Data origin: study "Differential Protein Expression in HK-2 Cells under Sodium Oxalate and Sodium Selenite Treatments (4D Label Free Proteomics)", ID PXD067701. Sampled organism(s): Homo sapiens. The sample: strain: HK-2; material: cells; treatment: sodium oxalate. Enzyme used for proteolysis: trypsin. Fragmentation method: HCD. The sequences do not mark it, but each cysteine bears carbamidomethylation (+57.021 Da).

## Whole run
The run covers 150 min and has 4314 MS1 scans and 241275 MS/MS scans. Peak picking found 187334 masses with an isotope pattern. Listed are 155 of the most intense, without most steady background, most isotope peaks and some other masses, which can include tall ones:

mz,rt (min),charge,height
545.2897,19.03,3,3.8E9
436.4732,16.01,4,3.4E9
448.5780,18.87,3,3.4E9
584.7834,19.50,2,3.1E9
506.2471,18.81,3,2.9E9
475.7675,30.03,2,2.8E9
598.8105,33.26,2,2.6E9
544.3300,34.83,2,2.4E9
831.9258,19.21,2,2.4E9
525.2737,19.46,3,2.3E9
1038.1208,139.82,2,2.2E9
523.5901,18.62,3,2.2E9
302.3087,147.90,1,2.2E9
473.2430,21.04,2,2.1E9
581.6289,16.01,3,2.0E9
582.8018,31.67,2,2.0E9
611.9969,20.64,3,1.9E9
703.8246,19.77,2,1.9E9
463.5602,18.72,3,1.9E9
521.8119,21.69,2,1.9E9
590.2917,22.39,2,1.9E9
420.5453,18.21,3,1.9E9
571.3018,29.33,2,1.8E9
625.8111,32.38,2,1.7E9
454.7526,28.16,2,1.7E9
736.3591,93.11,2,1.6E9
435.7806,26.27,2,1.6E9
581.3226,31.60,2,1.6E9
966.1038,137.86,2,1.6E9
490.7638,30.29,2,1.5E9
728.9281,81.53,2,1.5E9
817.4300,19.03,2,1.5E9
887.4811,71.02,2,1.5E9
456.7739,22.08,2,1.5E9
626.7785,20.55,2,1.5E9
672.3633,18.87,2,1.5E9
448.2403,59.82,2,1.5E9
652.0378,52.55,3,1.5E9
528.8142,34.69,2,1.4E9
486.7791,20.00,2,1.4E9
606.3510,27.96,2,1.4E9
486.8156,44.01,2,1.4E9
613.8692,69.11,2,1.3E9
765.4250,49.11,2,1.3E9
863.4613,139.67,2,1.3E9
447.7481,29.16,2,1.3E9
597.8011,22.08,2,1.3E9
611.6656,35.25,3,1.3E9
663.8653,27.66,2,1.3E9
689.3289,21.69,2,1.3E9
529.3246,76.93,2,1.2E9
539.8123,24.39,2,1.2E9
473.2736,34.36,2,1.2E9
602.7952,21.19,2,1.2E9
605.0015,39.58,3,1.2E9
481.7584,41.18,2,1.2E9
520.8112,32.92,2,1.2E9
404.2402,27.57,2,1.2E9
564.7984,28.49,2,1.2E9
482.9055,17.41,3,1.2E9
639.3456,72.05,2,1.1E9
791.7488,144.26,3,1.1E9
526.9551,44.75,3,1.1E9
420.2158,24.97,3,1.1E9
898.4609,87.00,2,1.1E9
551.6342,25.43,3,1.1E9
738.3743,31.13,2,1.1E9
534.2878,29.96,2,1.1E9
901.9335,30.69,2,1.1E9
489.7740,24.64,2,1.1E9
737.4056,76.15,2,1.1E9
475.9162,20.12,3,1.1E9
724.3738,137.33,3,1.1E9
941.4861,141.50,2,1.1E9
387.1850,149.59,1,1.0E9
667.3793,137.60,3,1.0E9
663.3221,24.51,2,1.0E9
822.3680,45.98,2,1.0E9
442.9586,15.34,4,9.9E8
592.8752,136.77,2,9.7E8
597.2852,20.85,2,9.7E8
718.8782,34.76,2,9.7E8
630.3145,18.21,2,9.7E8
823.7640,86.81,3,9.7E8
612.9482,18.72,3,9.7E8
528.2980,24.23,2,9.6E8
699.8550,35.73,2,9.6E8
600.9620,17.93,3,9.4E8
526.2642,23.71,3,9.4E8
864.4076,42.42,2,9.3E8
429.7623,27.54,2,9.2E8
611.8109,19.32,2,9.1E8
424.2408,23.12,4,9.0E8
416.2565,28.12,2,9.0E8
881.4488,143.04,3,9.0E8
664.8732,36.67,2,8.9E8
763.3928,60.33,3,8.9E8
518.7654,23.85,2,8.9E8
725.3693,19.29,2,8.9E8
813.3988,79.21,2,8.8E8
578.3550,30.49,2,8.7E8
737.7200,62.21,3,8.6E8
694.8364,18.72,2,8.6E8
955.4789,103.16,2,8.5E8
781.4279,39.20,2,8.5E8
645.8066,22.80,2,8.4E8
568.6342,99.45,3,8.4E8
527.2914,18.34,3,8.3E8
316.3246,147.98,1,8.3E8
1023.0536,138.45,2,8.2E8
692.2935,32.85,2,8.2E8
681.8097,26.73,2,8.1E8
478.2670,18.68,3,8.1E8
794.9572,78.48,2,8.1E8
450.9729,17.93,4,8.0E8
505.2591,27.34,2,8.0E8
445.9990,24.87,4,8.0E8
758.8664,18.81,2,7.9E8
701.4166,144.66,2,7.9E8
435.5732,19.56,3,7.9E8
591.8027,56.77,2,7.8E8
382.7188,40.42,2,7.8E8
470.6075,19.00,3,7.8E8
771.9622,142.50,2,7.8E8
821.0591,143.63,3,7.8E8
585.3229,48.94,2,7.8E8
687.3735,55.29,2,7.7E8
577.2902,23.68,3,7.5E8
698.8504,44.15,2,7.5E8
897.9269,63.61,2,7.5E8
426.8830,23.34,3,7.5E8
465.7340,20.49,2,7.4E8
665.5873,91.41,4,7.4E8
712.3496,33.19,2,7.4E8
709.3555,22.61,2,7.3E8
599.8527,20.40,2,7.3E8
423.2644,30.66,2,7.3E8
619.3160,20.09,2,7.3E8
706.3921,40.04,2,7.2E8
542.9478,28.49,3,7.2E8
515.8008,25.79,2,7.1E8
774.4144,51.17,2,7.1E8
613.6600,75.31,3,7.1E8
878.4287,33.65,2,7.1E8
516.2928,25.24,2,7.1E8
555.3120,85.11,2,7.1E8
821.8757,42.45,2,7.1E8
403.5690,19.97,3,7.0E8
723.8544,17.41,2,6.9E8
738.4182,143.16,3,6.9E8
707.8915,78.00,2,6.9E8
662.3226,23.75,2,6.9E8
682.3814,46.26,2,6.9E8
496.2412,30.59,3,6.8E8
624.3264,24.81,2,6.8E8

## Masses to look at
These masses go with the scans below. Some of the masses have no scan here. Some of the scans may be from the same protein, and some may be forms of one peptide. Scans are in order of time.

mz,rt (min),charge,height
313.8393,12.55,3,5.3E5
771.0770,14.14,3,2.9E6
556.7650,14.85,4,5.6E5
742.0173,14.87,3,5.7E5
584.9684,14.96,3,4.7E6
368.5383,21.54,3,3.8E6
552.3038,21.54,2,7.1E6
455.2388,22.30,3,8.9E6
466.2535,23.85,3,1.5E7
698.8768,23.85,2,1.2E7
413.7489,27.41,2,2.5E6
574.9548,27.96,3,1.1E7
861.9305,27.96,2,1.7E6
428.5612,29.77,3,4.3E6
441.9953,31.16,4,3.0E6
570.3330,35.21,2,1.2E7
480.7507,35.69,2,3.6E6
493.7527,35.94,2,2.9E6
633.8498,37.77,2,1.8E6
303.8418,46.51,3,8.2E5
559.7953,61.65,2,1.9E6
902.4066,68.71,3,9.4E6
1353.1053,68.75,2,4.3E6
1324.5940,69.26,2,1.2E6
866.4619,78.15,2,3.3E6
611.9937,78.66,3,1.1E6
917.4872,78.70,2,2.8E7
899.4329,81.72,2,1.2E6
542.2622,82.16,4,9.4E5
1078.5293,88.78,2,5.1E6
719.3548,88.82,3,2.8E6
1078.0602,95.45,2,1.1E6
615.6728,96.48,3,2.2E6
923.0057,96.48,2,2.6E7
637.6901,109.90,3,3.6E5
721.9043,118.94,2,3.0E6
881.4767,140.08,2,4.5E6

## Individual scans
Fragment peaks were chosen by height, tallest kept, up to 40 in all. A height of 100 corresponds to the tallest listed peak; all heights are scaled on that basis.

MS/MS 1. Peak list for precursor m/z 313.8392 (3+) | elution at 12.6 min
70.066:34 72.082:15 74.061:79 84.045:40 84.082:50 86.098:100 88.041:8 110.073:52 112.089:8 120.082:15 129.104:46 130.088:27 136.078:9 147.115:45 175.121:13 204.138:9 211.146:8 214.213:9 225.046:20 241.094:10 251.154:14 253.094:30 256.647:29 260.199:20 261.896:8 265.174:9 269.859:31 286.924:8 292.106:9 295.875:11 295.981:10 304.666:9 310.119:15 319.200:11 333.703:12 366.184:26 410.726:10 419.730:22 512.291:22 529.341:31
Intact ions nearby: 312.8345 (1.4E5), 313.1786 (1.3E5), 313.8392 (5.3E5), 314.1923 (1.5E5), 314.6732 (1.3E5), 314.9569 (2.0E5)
Assignments: 86.098 imm L/I, 74.061 y1^2+, 110.073 imm H, 84.082 imm K-NH3, 129.104 y1-H2O, 147.115 y1, 70.066 imm P, 529.341 y5, 253.094 int. DH, 130.088 y1-NH3, 419.730 y8^2+, 310.119 int. GDH, 333.703 y6^2+, 319.200 y3, 410.726 y8-H2O^2+, 265.174 y5^2+, 211.146 int. PI, 88.041 imm D
Ranking: {"TGDHPITAK": 0.99}
Source protein: Sodium/potassium-transporting ATPase subunit alpha-1 (ATP1A1, P05023) (or a close relative)

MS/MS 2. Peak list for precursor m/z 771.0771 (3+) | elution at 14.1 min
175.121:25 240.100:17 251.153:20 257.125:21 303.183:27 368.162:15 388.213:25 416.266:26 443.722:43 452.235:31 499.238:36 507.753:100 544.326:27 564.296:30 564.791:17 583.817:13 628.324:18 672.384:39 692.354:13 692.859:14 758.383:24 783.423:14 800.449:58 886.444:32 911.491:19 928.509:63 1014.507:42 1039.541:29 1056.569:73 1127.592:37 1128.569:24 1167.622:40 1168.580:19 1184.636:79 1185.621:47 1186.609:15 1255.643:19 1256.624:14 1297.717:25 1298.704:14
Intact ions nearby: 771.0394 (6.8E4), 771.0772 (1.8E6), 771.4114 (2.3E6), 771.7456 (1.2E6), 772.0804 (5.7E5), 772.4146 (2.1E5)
Assignments: 507.753 b8^2+, 1184.636 y9, 1056.569 y8, 928.509 y7, 800.449 y6, 443.722 b7^2+, 1014.507 b8, 1167.622 y9-NH3, 672.384 y5, 1127.592 b9, 499.238 b4-NH3, 886.444 b7, 564.296 b9^2+, 1039.541 y8-NH3, 303.183 y2, 544.326 y4, 416.266 y3, 1297.717 y10, 388.213 b3, 175.121 y1, 758.383 b6, 257.125 int. QQ, 251.153 b2, 911.491 y7-NH3, 1255.643 b10, 628.324 b10^2+, 783.423 y6-NH3, 692.859 b11^2+ M+1, 692.354 b11^2+
Ranking: {"LHHQNQQQIQQQQQQLQR": 0.99}
Source protein: Mediator of RNA polymerase II transcription subunit 15 (MED15, Q96RN5)

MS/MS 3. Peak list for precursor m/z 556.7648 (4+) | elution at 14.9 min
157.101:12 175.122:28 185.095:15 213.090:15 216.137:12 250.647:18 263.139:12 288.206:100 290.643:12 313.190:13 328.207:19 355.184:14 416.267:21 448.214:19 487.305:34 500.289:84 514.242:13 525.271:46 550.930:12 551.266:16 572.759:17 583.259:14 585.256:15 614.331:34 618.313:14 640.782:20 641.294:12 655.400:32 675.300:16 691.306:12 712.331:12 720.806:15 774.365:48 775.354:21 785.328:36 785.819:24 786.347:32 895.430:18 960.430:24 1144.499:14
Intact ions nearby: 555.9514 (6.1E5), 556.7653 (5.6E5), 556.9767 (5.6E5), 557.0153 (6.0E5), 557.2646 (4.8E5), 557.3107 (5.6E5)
Assignments: 785.328 b14^2+, 487.305 y5, 655.400 y7, 175.122 y1, 416.267 y4, 640.782 b12^2+, 328.207 y7^2+, 720.806 b13^2+, 185.095 b3-H2O^2+, 313.190 int. AAAV
Ranking: {"KEEAGAGEQHQDCEPAAAAVR": 0.90}
Source protein: Ubinuclein-1 (UBN1, Q9NPG3)

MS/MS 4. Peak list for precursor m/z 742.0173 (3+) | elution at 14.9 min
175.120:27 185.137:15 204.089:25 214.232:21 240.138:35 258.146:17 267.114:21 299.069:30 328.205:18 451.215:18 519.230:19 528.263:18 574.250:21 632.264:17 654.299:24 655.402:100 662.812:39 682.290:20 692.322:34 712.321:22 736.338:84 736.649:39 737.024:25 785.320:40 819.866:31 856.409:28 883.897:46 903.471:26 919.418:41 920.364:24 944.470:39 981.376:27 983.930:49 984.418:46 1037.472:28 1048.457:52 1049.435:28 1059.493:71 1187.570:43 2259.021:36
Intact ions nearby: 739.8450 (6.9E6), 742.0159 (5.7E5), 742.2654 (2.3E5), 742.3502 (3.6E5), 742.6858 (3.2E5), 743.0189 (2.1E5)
Assignments: 736.338 precursor-NH3^3+, 1059.493 y10, 1048.457 y20^2+, 983.930 y19^2+, 883.897 y17^2+, 1187.570 y11, 919.418 y18^2+, 785.320 b14^2+, 662.812 y12^2+, 944.470 y9, 240.138 b2-H2O, 819.866 y15^2+, 1037.472 b10, 175.120 y1, 654.299 y12-NH3^2+, 574.250 b11-H2O^2+, 519.230 b10^2+, 632.264 b12-NH3^2+, 258.146 b2
Ranking: {"KEEAGAGEQHQDCEPAAAAVR": 0.99}
Source protein: Ubinuclein-1 (UBN1, Q9NPG3)

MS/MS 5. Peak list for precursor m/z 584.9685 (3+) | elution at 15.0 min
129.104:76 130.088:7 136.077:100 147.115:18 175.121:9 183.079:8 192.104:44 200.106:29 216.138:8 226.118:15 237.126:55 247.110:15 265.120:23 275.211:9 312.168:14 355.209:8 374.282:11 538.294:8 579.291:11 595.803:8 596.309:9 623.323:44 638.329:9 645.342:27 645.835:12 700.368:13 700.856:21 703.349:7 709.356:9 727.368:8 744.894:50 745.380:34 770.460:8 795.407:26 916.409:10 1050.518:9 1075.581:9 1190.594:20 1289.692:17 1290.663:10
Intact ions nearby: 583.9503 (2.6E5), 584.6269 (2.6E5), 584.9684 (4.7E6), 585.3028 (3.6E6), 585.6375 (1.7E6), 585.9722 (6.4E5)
Assignments: 136.077 imm Y, 623.323 y5, 312.168 y5^2+, 579.291 precursor-NH3^3+, 638.329 y11^2+, 175.121 y1, 703.349 b6
Ranking: {"FSDKPQPDSKPTYSR": 0.75, "anything else": 0.25}
Source protein: Bromodomain adjacent to zinc finger domain protein 1A (BAZ1A, Q9NRL2), if the peptide is right

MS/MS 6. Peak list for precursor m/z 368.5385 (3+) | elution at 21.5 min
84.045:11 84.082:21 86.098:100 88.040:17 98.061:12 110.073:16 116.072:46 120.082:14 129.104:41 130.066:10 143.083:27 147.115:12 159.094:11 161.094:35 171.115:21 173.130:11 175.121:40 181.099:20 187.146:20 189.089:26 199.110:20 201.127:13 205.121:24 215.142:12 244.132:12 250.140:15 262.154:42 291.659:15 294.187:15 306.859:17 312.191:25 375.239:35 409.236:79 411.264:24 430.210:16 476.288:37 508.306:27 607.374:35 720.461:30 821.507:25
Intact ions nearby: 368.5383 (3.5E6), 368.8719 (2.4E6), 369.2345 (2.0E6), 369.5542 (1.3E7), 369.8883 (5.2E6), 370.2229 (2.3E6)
Assignments: 86.098 imm L/I, 262.154 y2, 175.121 y1, 476.288 y4, 375.239 y3, 84.082 imm K-NH3, 88.040 a1, 430.210 b3, 244.132 b2, 159.094 imm W
Ranking: {"DKWPTTLSR": 0.98}
Source protein: Progranulin (GRN, P28799)

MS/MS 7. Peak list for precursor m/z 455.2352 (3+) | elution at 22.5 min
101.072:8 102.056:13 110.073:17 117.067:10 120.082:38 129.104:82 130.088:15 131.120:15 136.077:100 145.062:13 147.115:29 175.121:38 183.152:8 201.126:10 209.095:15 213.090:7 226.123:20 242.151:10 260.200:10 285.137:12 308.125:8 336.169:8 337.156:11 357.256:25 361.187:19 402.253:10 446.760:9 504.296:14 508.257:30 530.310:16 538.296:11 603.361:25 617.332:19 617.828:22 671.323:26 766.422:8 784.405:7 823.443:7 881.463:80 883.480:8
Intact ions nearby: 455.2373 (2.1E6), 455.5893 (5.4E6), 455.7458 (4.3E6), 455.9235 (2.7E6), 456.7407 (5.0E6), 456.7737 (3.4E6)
Assignments: no ion series assigned
Ranking: none found

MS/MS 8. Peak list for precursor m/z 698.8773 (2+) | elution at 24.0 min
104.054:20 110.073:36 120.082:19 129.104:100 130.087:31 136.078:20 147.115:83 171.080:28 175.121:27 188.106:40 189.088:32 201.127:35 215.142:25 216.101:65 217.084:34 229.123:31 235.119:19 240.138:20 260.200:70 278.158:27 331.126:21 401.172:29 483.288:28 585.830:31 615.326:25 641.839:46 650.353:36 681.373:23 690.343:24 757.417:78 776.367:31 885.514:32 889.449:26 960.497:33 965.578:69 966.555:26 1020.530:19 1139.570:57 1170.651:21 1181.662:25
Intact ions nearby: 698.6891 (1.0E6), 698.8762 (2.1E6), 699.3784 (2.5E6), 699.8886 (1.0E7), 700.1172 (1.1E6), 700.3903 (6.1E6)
Assignments: 129.104 y1-H2O, 147.115 y1, 965.578 y8, 216.101 b2, 188.106 a2, 110.073 imm H, 130.087 y1-NH3, 483.288 y8^2+, 278.158 y2, 1181.662 y10, 104.054 imm M, 1020.530 b9
Ranking: {"NTSEPQHLLVMK": 0.99}
Source protein: Sodium/potassium-transporting ATPase subunit alpha-1 (ATP1A1, P05023)

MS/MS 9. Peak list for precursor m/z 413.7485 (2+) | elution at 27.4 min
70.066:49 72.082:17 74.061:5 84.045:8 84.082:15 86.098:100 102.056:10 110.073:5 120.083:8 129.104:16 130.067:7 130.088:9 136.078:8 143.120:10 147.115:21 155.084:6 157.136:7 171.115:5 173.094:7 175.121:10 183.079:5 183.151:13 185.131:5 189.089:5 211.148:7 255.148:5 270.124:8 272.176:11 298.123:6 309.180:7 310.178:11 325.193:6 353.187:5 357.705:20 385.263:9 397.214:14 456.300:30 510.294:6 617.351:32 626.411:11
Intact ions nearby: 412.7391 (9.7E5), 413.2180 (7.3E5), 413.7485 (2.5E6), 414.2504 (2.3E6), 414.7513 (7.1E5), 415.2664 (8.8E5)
Assignments: 86.098 imm L/I, 70.066 imm P, 456.300 y4, 183.151 int. LP-CO, 626.411 y6, 272.176 y2, 143.120 int. GL-CO, 175.121 y1, 102.056 a1, 385.263 y3, 84.045 imm E-H2O, 173.094 a2, 157.136 int. LA-CO, 211.148 int. LP, 183.079 b2-H2O, 353.187 b4-H2O, 255.148 y2-NH3, 185.131 int. LA, 171.115 int. GL
Ranking: {"EAGLALPR": 0.99}
Source protein: Prolyl 3-hydroxylase 3 (P3H3, Q8IVL6)

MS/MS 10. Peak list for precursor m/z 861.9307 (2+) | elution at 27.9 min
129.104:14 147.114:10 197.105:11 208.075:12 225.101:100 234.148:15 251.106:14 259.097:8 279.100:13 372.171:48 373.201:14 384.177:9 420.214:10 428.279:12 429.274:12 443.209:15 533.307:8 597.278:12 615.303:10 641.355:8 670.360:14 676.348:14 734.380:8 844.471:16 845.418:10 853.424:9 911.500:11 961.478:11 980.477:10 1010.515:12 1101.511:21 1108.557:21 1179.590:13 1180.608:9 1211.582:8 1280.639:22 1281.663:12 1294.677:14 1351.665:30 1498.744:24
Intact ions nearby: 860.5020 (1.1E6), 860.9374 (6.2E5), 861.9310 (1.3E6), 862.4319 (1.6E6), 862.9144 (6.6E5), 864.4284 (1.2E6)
Assignments: 225.101 b2, 372.171 b3, 1351.665 y12, 1498.744 y13, 1280.639 y11, 1108.557 y9, 443.209 b4, 234.148 y2, 129.104 y1-H2O, 676.348 y12^2+, 670.360 y6, 1179.590 y10, 597.278 b6-H2O, 961.478 y8, 197.105 a2, 147.114 y1, 615.303 b6, 420.214 y4
Ranking: {"SHFATAFYQHLADSK": 0.99}
Source protein: Antithrombin-III (SERPINC1, P41361, Bos taurus), a common contaminant

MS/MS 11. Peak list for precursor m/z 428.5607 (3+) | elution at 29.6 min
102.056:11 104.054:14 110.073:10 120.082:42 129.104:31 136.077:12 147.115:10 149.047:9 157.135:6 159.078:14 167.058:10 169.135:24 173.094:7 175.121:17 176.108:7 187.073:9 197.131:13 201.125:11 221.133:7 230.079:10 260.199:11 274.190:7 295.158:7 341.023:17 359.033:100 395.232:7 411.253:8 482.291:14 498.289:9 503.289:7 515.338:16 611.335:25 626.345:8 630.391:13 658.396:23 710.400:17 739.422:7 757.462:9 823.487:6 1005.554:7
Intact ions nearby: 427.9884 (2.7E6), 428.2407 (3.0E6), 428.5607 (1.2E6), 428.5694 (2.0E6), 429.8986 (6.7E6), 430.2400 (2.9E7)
Assignments: 120.082 imm F, 175.121 y1, 159.078 a2, 110.073 imm H, 187.073 b2, 498.289 y4, 411.253 y3, 626.345 y5, 739.422 y6, 295.158 y2-NH3
Ranking: {"DANPFLQSVHR": 0.85, "anything else": 0.15}
Source protein: Mediator of RNA polymerase II transcription subunit 15 (MED15, Q96RN5)

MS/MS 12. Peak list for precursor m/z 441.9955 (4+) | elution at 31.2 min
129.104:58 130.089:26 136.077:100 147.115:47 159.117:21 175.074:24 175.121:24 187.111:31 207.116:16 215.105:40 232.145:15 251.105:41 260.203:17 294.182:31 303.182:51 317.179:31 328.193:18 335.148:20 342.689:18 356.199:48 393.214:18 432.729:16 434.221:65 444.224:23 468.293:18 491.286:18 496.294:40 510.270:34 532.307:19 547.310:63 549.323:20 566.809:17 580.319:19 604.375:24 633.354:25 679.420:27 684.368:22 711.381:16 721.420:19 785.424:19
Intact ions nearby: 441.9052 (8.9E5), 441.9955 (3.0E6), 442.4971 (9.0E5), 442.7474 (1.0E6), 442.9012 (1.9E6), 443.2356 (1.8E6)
Assignments: 434.221 y3, 547.310 y4, 496.294 b4, 510.270 y8^2+, 317.179 b5^2+, 633.354 b5, 175.121 y1, 684.368 y5, 335.148 y2, 785.424 y6, 342.689 y5^2+, 393.214 y6^2+, 566.809 y9^2+
Ranking: {"ERPLHLSFTHLVCR": 0.99}
Source protein: Prolyl 3-hydroxylase 3 (P3H3, Q8IVL6)

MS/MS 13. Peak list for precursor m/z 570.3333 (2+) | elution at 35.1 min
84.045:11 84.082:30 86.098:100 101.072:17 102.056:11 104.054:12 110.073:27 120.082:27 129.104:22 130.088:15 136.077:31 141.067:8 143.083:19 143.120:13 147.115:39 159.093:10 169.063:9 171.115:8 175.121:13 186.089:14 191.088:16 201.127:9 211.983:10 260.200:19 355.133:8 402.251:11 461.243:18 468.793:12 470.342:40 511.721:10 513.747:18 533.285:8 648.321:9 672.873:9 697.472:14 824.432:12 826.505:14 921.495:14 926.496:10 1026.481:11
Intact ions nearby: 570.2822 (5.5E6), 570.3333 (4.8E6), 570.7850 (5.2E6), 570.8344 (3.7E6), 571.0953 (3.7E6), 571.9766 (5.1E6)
Assignments: 86.098 imm L/I, 470.342 y4, 147.115 y1, 84.082 imm K-NH3, 129.104 y1-H2O, 260.200 y2, 101.072 imm Q, 130.088 y1-NH3, 826.505 y7, 186.089 b2, 697.472 y6, 468.793 y8-H2O^2+, 102.056 imm E, 84.045 imm E-H2O, 169.063 b2-NH3
Ranking: {"ANQENLPILK": 0.99}
Source protein: Sodium/potassium-transporting ATPase subunit alpha-1 (ATP1A1, P05023)

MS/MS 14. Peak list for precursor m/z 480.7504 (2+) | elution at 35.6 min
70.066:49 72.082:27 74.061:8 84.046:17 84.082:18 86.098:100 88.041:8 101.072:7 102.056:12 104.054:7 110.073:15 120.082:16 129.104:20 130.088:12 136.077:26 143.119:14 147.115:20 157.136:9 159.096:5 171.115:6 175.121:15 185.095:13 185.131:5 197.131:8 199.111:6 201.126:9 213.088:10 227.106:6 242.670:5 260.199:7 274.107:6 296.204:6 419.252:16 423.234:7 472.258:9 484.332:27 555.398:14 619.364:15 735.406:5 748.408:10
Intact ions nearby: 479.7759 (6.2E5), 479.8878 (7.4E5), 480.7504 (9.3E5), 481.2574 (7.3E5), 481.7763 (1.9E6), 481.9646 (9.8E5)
Assignments: 86.098 imm L/I, 70.066 imm P, 84.046 imm E-H2O, 120.082 imm F, 619.364 y5, 175.121 y1, 185.095 a2, 102.056 imm E, 213.088 b2, 748.408 y6, 201.126 int. SL, 88.041 a1, 423.234 y7^2+, 199.111 int. PE-CO, 227.106 int. PE
Ranking: {"DPESLPFR": 0.75, "anything else": 0.25}
Source protein: Histone acetyltransferase p300 (EP300, Q09472) (or a close relative), if the peptide is right

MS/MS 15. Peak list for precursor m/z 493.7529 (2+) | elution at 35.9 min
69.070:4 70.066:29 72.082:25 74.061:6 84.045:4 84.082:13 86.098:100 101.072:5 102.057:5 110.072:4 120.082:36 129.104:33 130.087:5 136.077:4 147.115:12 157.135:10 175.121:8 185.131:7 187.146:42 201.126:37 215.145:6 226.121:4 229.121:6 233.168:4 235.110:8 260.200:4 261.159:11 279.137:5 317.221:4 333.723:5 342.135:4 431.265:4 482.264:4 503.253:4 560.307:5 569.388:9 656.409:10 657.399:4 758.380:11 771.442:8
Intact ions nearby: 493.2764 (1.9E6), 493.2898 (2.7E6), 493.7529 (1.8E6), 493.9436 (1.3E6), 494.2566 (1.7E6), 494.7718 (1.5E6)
Assignments: no ion series assigned
Ranking: none found

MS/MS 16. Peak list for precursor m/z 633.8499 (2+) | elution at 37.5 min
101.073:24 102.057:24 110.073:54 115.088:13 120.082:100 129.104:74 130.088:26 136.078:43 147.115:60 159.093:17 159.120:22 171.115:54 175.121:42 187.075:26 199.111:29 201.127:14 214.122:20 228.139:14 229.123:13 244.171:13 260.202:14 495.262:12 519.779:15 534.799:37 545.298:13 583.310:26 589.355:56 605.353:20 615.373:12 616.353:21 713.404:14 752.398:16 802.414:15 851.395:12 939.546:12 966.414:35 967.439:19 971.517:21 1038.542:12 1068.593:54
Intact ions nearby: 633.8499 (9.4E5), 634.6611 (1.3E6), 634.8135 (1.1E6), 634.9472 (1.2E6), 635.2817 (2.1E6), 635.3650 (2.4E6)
Assignments: 129.104 y1-H2O, 147.115 y1, 171.115 a2, 1068.593 y9, 534.799 y9^2+, 199.111 b2, 130.088 y1-NH3, 102.057 imm E, 159.093 imm W, 260.202 y2
Ranking: {"TPPPTTPEWIK": 0.85, "anything else": 0.15}
Source protein: Sodium/potassium-transporting ATPase subunit alpha-1 (ATP1A1, P05023)

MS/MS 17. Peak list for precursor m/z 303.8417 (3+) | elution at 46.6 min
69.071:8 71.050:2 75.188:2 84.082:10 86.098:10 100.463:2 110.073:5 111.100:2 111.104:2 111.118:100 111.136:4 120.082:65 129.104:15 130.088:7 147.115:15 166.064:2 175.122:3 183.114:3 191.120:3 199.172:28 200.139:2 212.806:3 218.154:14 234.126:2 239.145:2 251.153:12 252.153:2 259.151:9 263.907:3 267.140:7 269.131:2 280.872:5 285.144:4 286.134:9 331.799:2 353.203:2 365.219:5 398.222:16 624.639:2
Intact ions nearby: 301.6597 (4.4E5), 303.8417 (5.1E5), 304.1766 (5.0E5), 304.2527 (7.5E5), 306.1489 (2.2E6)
Assignments: 120.082 imm F, 398.222 b3, 129.104 y1-H2O, 147.115 y1, 218.154 y2, 251.153 b2, 86.098 imm L/I, 84.082 imm K-NH3, 130.088 y1-NH3, 365.219 y3, 110.073 imm H, 183.114 y3^2+
Ranking: {"IHFFFAK": 0.98}
Source protein: Antithrombin-III (SERPINC1, P41361, Bos taurus), a common contaminant

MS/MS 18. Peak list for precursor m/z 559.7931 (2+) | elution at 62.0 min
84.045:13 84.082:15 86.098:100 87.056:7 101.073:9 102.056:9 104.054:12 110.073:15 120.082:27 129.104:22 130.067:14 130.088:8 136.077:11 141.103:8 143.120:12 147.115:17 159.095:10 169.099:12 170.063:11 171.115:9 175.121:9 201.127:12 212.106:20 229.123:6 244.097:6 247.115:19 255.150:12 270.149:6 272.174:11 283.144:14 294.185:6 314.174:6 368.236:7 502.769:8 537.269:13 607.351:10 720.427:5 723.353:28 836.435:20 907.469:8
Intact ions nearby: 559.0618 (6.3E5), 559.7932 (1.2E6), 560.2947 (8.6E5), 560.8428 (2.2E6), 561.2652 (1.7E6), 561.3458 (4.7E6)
Assignments: 86.098 imm L/I, 723.353 y6, 120.082 imm F, 129.104 y1-H2O, 212.106 b3, 836.435 y7, 147.115 y1, 84.082 imm K-NH3, 283.144 b4, 537.269 y5, 255.150 a4, 169.099 int. PA, 159.095 imm W, 907.469 y8, 502.769 y9^2+, 141.103 int. PA-CO, 130.088 y1-NH3, 87.056 a2, 294.185 y2, 244.097 int. GDA
Ranking: {"GGPALWGDAFK": 0.99}
Source protein: Protein NipSnap homolog 3A (NIPSNAP3A, Q9UFN0)

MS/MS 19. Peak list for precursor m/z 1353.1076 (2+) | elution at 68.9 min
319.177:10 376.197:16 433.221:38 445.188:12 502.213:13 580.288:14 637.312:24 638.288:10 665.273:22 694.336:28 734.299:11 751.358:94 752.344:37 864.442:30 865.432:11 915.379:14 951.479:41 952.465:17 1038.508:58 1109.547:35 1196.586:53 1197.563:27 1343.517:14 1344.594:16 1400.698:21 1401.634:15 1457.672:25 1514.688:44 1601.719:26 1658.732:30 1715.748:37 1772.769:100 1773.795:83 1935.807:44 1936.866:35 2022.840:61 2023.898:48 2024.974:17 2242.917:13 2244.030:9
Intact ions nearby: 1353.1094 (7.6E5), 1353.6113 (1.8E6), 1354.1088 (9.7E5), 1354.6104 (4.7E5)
Assignments: 751.358 y9, 1038.508 y12, 1196.586 y14, 1514.688 y18, 951.479 y11, 433.221 y5, 1936.866 b23-H2O, 1109.547 y13, 864.442 y10, 694.336 y8, 1601.719 y19, 1457.672 y17, 637.312 y7, 665.273 b8-H2O, 1400.698 y16, 1344.594 precursor-NH3^2+, 376.197 y4, 580.288 y6, 915.379 b10-H2O, 502.213 b7-H2O, 445.188 b6-H2O, 319.177 y3
Ranking: {"GGGGSFGYSYGGGSGGGFSASSLGGGFGGGSR": 0.99}
Source protein: Keratin, type I cytoskeletal 9 (KRT9, P35527) (or a close relative), a common contaminant

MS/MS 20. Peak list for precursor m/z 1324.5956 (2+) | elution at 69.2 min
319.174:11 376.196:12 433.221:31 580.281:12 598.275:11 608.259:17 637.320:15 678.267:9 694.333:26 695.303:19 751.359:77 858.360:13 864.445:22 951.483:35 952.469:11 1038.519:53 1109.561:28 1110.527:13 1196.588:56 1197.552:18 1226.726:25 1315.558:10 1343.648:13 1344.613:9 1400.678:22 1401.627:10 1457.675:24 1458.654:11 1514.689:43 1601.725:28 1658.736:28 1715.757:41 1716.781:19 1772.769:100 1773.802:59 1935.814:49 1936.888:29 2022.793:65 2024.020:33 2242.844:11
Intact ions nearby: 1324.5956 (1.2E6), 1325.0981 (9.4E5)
Compared with scan 19, the neutral mass is about 57.02 Da lighter. Recurring here: that scan's y11, y12, y13, y14, y16, y17, y18 and y19.
Assignments: 1772.769 y22, 751.359 y9, 1196.588 y14, 1038.519 y12, 1514.689 y18, 1715.757 y21, 951.483 y11, 433.221 y5, 1601.725 y19, 1109.561 y13, 1658.736 y20, 694.333 y8, 1457.675 y17, 1400.678 y16, 864.445 y10, 608.259 b7-H2O, 637.320 y7, 1343.648 y15, 858.360 b9-H2O, 376.196 y4, 580.281 y6, 319.174 y3, 1315.558 precursor-H2O^2+
Ranking: {"GGGSFGYSYGGGSGGGFSASSLGGGFGGGSR": 0.99}
Source protein: Keratin, type I cytoskeletal 9 (KRT9, P35527) (or a close relative), a common contaminant

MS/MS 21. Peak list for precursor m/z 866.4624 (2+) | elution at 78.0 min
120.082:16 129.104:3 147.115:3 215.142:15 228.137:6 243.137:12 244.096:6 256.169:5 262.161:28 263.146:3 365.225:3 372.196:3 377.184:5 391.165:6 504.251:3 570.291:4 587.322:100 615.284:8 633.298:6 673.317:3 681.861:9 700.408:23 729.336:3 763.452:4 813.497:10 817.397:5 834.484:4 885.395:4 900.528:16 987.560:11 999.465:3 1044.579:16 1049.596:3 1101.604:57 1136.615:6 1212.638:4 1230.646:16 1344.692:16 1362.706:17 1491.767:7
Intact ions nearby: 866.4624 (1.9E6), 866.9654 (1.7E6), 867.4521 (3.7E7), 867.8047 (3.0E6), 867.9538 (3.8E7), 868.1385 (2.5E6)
Assignments: 1362.706 y13, 120.082 imm F, 1344.692 y13-H2O, 681.861 y13^2+, 1136.615 y11, 256.169 b3, 763.452 y7, 834.484 y8, 129.104 y1-H2O, 365.225 y3, 147.115 y1
Ranking: {"AALNPESNTAGLDIFAK": 0.90}
Source protein: Chloride intracellular channel protein 1 (CLIC1, O00299)

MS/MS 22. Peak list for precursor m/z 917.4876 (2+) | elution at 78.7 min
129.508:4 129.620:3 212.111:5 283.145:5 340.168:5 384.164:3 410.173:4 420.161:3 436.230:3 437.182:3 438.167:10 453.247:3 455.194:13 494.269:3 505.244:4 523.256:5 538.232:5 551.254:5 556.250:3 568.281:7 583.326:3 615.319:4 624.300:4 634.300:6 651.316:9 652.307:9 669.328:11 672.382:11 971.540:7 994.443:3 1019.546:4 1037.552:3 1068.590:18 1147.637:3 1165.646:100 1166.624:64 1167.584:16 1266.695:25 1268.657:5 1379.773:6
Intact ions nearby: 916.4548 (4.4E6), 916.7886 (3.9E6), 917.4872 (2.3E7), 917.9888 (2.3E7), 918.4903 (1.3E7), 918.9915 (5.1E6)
Assignments: 1165.646 y10, 1266.695 y11, 1068.590 y9, 455.194 b5, 669.328 b7, 672.382 y5, 438.167 b5-NH3, 652.307 b7-NH3, 651.316 b7-H2O, 971.540 y8, 568.281 b6, 1379.773 y12, 340.168 int. GPNA, 551.254 b6-NH3, 283.145 int. PNA, 437.182 b5-H2O, 494.269 int. PPPTT, 1147.637 y10-H2O, 583.326 y10^2+
Ranking: {"DGPNALTPPPTTPEWIK": 0.90}
Source protein: Sodium/potassium-transporting ATPase subunit alpha-1 (ATP1A1, P05023)

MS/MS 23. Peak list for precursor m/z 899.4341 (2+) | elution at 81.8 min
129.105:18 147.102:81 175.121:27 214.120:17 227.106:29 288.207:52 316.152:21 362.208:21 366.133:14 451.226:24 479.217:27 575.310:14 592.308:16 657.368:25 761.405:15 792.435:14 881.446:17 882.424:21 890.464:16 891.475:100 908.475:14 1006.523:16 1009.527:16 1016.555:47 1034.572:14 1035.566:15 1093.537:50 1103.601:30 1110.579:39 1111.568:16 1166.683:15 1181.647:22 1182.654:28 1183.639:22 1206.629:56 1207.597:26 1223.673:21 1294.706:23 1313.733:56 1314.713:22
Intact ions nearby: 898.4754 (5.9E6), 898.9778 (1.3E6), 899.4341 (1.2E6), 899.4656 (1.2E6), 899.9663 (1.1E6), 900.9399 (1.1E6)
Assignments: 1206.629 y11-NH3, 1093.537 y10-NH3, 1110.579 y10, 1294.706 y12, 316.152 y3-NH3, 1223.673 y11, 129.105 y1-H2O, 890.464 y8-H2O, 1009.527 y9, 761.405 y7, 908.475 y8, 575.310 y5
Ranking: {"DNGGCALTTFSVLEGEK": 0.90}
Source protein: Sterol O-acyltransferase 1 (SOAT1, P35610)

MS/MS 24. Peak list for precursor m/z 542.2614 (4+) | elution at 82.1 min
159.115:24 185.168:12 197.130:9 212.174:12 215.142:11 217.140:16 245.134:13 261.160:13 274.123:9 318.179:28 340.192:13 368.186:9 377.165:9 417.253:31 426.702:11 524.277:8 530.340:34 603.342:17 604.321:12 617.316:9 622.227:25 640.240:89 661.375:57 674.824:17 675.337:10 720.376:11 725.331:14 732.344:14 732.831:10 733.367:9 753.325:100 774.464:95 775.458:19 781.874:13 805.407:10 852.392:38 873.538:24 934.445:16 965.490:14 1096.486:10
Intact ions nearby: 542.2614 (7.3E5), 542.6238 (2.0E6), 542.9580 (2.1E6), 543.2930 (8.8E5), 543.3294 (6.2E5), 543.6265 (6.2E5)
Assignments: 674.824 y10^2+, 934.445 y7, 732.344 y11^2+, 781.874 y12^2+, 805.407 y6, 617.316 y9^2+, 524.277 y8^2+
Ranking: {"SAMQSVVDDWIESYKHDR": 0.90}
Source protein: Cohesin subunit SA-2 (STAG2, Q8N3U4)
Likely also present: DHADSNIVIMLVGNK (3+), giving 261.160 y2, 318.179 y3, 417.253 y4, 530.340 y5, 640.240 b6, 661.375 y6, 753.325 b7, 774.464 y7, 852.392 b8, 873.538 y8

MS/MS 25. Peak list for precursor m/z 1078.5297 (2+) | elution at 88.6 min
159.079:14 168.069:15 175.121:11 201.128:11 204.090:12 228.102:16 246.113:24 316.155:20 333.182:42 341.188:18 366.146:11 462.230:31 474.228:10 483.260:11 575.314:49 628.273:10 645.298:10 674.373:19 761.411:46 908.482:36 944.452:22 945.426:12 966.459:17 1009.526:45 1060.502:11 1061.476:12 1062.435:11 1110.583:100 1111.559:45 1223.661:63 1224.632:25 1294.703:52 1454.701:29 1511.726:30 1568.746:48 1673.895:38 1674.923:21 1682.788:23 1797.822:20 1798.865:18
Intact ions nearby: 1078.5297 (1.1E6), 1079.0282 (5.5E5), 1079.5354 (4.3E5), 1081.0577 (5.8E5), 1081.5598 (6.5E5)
Relative to scan 23, the neutral mass is about 358.19 Da heavier. Recurring here: scan 23's y5, y7, y8, y9, y10, y11 and y12.
Assignments: 1110.583 y10, 1223.661 y11, 1294.703 y12, 575.314 y5, 1568.746 y15, 761.411 y7, 1009.526 y9, 333.182 y3, 908.482 y8, 462.230 y4, 1511.726 y14, 1454.701 y13, 246.113 b3, 1682.788 y16, 1797.822 y17, 316.155 y3-NH3, 674.373 y6, 341.188 b4-H2O, 228.102 b3-H2O, 159.079 b2, 474.228 b5, 628.273 b7-NH3, 645.298 b7
Ranking: {"SASLDNGGCALTTFSVLEGEK": 0.99}
Source protein: Sterol O-acyltransferase 1 (SOAT1, P35610)

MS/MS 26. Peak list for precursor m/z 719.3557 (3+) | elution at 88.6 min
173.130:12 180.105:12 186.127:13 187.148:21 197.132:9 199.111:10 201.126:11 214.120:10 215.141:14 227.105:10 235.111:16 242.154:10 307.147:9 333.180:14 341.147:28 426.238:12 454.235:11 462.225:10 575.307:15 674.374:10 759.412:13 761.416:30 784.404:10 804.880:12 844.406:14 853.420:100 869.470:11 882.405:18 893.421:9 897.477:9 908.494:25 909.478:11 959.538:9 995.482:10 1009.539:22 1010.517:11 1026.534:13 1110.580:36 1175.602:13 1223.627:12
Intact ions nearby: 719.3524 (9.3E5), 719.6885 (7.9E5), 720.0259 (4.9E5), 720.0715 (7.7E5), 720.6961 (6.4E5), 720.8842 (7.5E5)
The same neutral mass as scan 25, at another charge and at about the same time. Shared peaks include scan 25's y3, y4, y5, y6, y7, y8, y9 and y10.
Assignments: 1110.580 y10, 761.416 y7, 908.494 y8, 1009.539 y9, 575.307 y5, 333.180 y3, 674.374 y6, 462.225 y4
Ranking: {"SASLDNGGCALTTFSVLEGEK": 0.90}
Source protein: Sterol O-acyltransferase 1 (SOAT1, P35610)

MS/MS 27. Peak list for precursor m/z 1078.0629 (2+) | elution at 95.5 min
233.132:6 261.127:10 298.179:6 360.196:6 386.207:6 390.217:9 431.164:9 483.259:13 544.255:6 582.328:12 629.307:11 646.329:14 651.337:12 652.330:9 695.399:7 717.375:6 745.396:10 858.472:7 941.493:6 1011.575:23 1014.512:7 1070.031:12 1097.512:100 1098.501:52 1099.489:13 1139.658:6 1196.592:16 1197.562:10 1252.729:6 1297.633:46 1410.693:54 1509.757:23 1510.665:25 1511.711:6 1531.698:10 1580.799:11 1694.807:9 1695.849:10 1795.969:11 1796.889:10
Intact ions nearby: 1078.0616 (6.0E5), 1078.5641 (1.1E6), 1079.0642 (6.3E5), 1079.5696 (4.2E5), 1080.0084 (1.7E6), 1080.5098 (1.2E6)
Assignments: 1097.512 y9, 1410.693 y12, 1297.633 y11, 1509.757 y13, 1196.592 y10, 646.329 b6, 483.259 int. PVTNA, 582.328 int. PVTNAV, 1580.799 y14, 629.307 b6-NH3, 745.396 b7, 261.127 b2, 390.217 y3, 858.472 b8, 941.493 b9-H2O, 386.207 int. VTNA, 360.196 b3, 233.132 a2, 298.179 int. PVT
Ranking: {"YPVTNAVITVPAYFNDSQR": 0.99}
Source protein: Heat shock 70 kDa protein 1A (HSPA1A, P0DMV8)

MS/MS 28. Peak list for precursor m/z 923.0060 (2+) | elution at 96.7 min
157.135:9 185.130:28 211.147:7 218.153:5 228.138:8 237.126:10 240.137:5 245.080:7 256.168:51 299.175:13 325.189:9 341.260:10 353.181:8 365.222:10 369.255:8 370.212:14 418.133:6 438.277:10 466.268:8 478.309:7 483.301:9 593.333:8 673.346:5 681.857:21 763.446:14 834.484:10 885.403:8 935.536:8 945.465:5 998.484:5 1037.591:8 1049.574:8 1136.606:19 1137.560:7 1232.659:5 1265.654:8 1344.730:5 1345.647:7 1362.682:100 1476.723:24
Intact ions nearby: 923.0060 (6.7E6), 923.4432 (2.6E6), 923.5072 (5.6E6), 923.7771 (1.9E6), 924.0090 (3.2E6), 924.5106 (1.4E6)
Against scan 21, this peptide measures about 113.09 Da heavier. The peaks in common include scan 21's y3, y7, y8, y11 and y13^2+. Moved by the same mass: that scan's b3 to 369.255 (b4 here).
Assignments: 256.168 b3, 185.130 b2, 681.857 y13^2+, 1136.606 y11, 370.212 int. AALN, 763.446 y7, 299.175 int. ALN, 341.260 a4, 365.222 y3, 834.484 y8, 483.301 b5, 157.135 a2, 325.189 int. LNP, 593.333 y5, 935.536 y9, 228.138 int. LN, 369.255 b4, 1049.574 y10, 1265.654 y12, 466.268 b5-NH3, 478.309 y4, 218.153 y2, 673.346 y13-NH3^2+
Ranking: {"LAALNPESNTAGLDIFAK": 0.99}
Source protein: Chloride intracellular channel protein 1 (CLIC1, O00299)

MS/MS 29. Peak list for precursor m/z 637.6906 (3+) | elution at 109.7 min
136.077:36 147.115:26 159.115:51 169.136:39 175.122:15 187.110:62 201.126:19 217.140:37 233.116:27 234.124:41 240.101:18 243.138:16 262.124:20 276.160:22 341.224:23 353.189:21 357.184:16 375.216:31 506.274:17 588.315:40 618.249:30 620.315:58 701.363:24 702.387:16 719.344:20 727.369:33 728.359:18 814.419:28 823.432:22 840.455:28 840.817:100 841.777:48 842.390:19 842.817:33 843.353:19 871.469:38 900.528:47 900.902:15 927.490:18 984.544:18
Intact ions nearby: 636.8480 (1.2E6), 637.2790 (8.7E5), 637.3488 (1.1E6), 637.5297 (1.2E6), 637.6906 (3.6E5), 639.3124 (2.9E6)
Assignments: 871.469 y7, 136.077 imm Y, 814.419 b7, 147.115 y1, 984.544 y8, 927.490 b8
Ranking: {"TAVYHEILIGYLEYVK": 0.90}
Source protein: Histone acetyltransferase p300 (EP300, Q09472) (or a close relative)

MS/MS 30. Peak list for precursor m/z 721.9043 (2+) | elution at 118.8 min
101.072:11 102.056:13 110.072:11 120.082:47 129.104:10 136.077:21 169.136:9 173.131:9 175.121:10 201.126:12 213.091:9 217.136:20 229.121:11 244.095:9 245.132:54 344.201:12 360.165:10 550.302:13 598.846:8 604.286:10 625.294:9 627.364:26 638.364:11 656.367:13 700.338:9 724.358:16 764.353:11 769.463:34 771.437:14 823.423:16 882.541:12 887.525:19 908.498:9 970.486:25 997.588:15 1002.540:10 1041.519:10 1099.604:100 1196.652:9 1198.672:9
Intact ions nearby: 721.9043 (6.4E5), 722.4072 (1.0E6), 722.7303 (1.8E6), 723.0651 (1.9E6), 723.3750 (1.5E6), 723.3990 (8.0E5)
Assignments: 1099.604 y9, 245.132 b2, 120.082 imm F, 627.364 y5, 217.136 a2, 887.525 y7, 550.302 y9^2+, 344.201 b3, 101.072 imm Q, 175.121 y1, 1002.540 y8, 213.091 int. PD, 1198.672 y10
Ranking: {"FPVPDFLPNQLR": 0.99}
Source protein: Prolyl 3-hydroxylase 3 (P3H3, Q8IVL6)

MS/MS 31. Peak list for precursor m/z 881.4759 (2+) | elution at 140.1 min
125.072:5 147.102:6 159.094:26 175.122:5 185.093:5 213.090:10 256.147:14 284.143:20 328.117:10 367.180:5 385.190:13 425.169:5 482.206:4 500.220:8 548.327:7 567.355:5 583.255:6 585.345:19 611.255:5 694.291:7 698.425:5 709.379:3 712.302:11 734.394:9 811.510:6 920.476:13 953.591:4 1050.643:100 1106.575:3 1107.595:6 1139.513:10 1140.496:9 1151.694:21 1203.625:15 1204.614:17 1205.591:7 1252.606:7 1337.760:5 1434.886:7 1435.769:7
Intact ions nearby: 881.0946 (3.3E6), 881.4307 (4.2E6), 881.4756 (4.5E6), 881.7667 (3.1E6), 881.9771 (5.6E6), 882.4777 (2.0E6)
Assignments: 1050.643 y10, 159.094 imm W, 1151.694 y11, 284.143 int. PW, 585.345 y5, 256.147 int. PW-CO, 385.190 int. PWT, 712.302 b6, 328.117 b3, 213.090 b2, 500.220 int. DPWT, 694.291 b6-H2O, 811.510 y7, 583.255 a5, 425.169 b4, 367.180 int. PWT-H2O, 567.355 y11-H2O^2+, 175.122 y1, 185.093 a2, 611.255 b5, 1337.760 y12, 698.425 y6, 953.591 y9
Ranking: {"DPDPWTPAALIPEALR": 0.99}
Source protein: Prolyl 3-hydroxylase 3 (P3H3, Q8IVL6)

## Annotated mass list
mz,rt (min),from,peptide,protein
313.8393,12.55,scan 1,TGDHPITAK,ATP1A1 (or a close relative)
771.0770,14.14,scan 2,LHHQNQQQIQQQQQQLQR,MED15
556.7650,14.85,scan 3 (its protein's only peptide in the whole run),KEEAGAGEQHQDCEPAAAAVR,UBN1 (rests on one peptide)
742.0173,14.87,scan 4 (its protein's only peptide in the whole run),KEEAGAGEQHQDCEPAAAAVR,UBN1 (rests on one peptide)
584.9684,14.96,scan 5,FSDKPQPDSKPTYSR (uncertain),"BAZ1A, if the peptide is right"
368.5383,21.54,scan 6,DKWPTTLSR,GRN
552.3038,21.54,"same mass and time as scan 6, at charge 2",DKWPTTLSR,GRN
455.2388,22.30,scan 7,unknown,-
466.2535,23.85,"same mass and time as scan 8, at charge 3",NTSEPQHLLVMK,ATP1A1
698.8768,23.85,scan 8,NTSEPQHLLVMK,ATP1A1
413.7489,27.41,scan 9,EAGLALPR,P3H3
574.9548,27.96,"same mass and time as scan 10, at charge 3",SHFATAFYQHLADSK,"SERPINC1 of Bos taurus, a contaminant"
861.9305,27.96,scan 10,SHFATAFYQHLADSK,"SERPINC1 of Bos taurus, a contaminant"
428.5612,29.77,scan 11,DANPFLQSVHR,MED15
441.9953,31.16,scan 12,ERPLHLSFTHLVCR,P3H3
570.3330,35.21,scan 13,ANQENLPILK,ATP1A1
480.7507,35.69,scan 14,DPESLPFR (uncertain),"EP300 (or a close relative), if the peptide is right"
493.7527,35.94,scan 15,unknown,-
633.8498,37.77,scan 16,TPPPTTPEWIK,ATP1A1
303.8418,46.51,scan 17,IHFFFAK,"SERPINC1 of Bos taurus, a contaminant"
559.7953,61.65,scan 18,GGPALWGDAFK,NIPSNAP3A
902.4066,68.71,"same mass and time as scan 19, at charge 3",GGGGSFGYSYGGGSGGGFSASSLGGGFGGGSR,"KRT9 (or a close relative), a contaminant"
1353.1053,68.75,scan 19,GGGGSFGYSYGGGSGGGFSASSLGGGFGGGSR,"KRT9 (or a close relative), a contaminant"
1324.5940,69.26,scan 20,GGGSFGYSYGGGSGGGFSASSLGGGFGGGSR,"KRT9 (or a close relative), a contaminant"
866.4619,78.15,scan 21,AALNPESNTAGLDIFAK,CLIC1
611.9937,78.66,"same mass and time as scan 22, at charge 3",DGPNALTPPPTTPEWIK,ATP1A1
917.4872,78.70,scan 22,DGPNALTPPPTTPEWIK,ATP1A1
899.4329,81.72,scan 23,DNGGCALTTFSVLEGEK,SOAT1
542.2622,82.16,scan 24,SAMQSVVDDWIESYKHDR,STAG2
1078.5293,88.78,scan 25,SASLDNGGCALTTFSVLEGEK,SOAT1
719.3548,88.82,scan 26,SASLDNGGCALTTFSVLEGEK,SOAT1
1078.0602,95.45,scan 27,YPVTNAVITVPAYFNDSQR,HSPA1A
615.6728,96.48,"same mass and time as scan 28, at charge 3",LAALNPESNTAGLDIFAK,CLIC1
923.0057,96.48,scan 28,LAALNPESNTAGLDIFAK,CLIC1
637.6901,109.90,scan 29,TAVYHEILIGYLEYVK,EP300 (or a close relative)
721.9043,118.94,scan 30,FPVPDFLPNQLR,P3H3
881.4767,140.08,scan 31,DPDPWTPAALIPEALR,P3H3

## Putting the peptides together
- Scans 1, 8, 13, 16 and 22: 5 peptides of Sodium/potassium-transporting ATPase subunit alpha-1 (ATP1A1, P05023). These scans cover residues 75-91, 435-444, 497-508 and 617-625 of its 1023 residues. 1 of the peptides could also come from a close relative.
- Scans 2 and 11: 2 peptides of Mediator of RNA polymerase II transcription subunit 15 (MED15, Q96RN5). These scans cover residues 223-240 and 744-754 of its 788 residues.
- Scans 9, 12, 30 and 31: 4 peptides of Prolyl 3-hydroxylase 3 (P3H3, Q8IVL6). These scans cover residues 231-238, 309-320, 403-418 and 553-566 of its 736 residues.
- Scans 10 and 17: 2 peptides of Antithrombin-III (SERPINC1, P41361, Bos taurus), a common contaminant. These scans cover residues 89-103 and 152-158 of its 465 residues.
- Scans 19 and 20: 2 peptides of Keratin, type I cytoskeletal 9 (KRT9, P35527), a common contaminant. These scans cover residues 64-95 of its 623 residues.
- Scans 21 and 28: 2 peptides of Chloride intracellular channel protein 1 (CLIC1, O00299). These scans cover residues 96-113 of its 241 residues.
- Scans 23, 25 and 26: 2 peptides of Sterol O-acyltransferase 1 (SOAT1, P35610). These scans cover residues 84-104 of its 550 residues.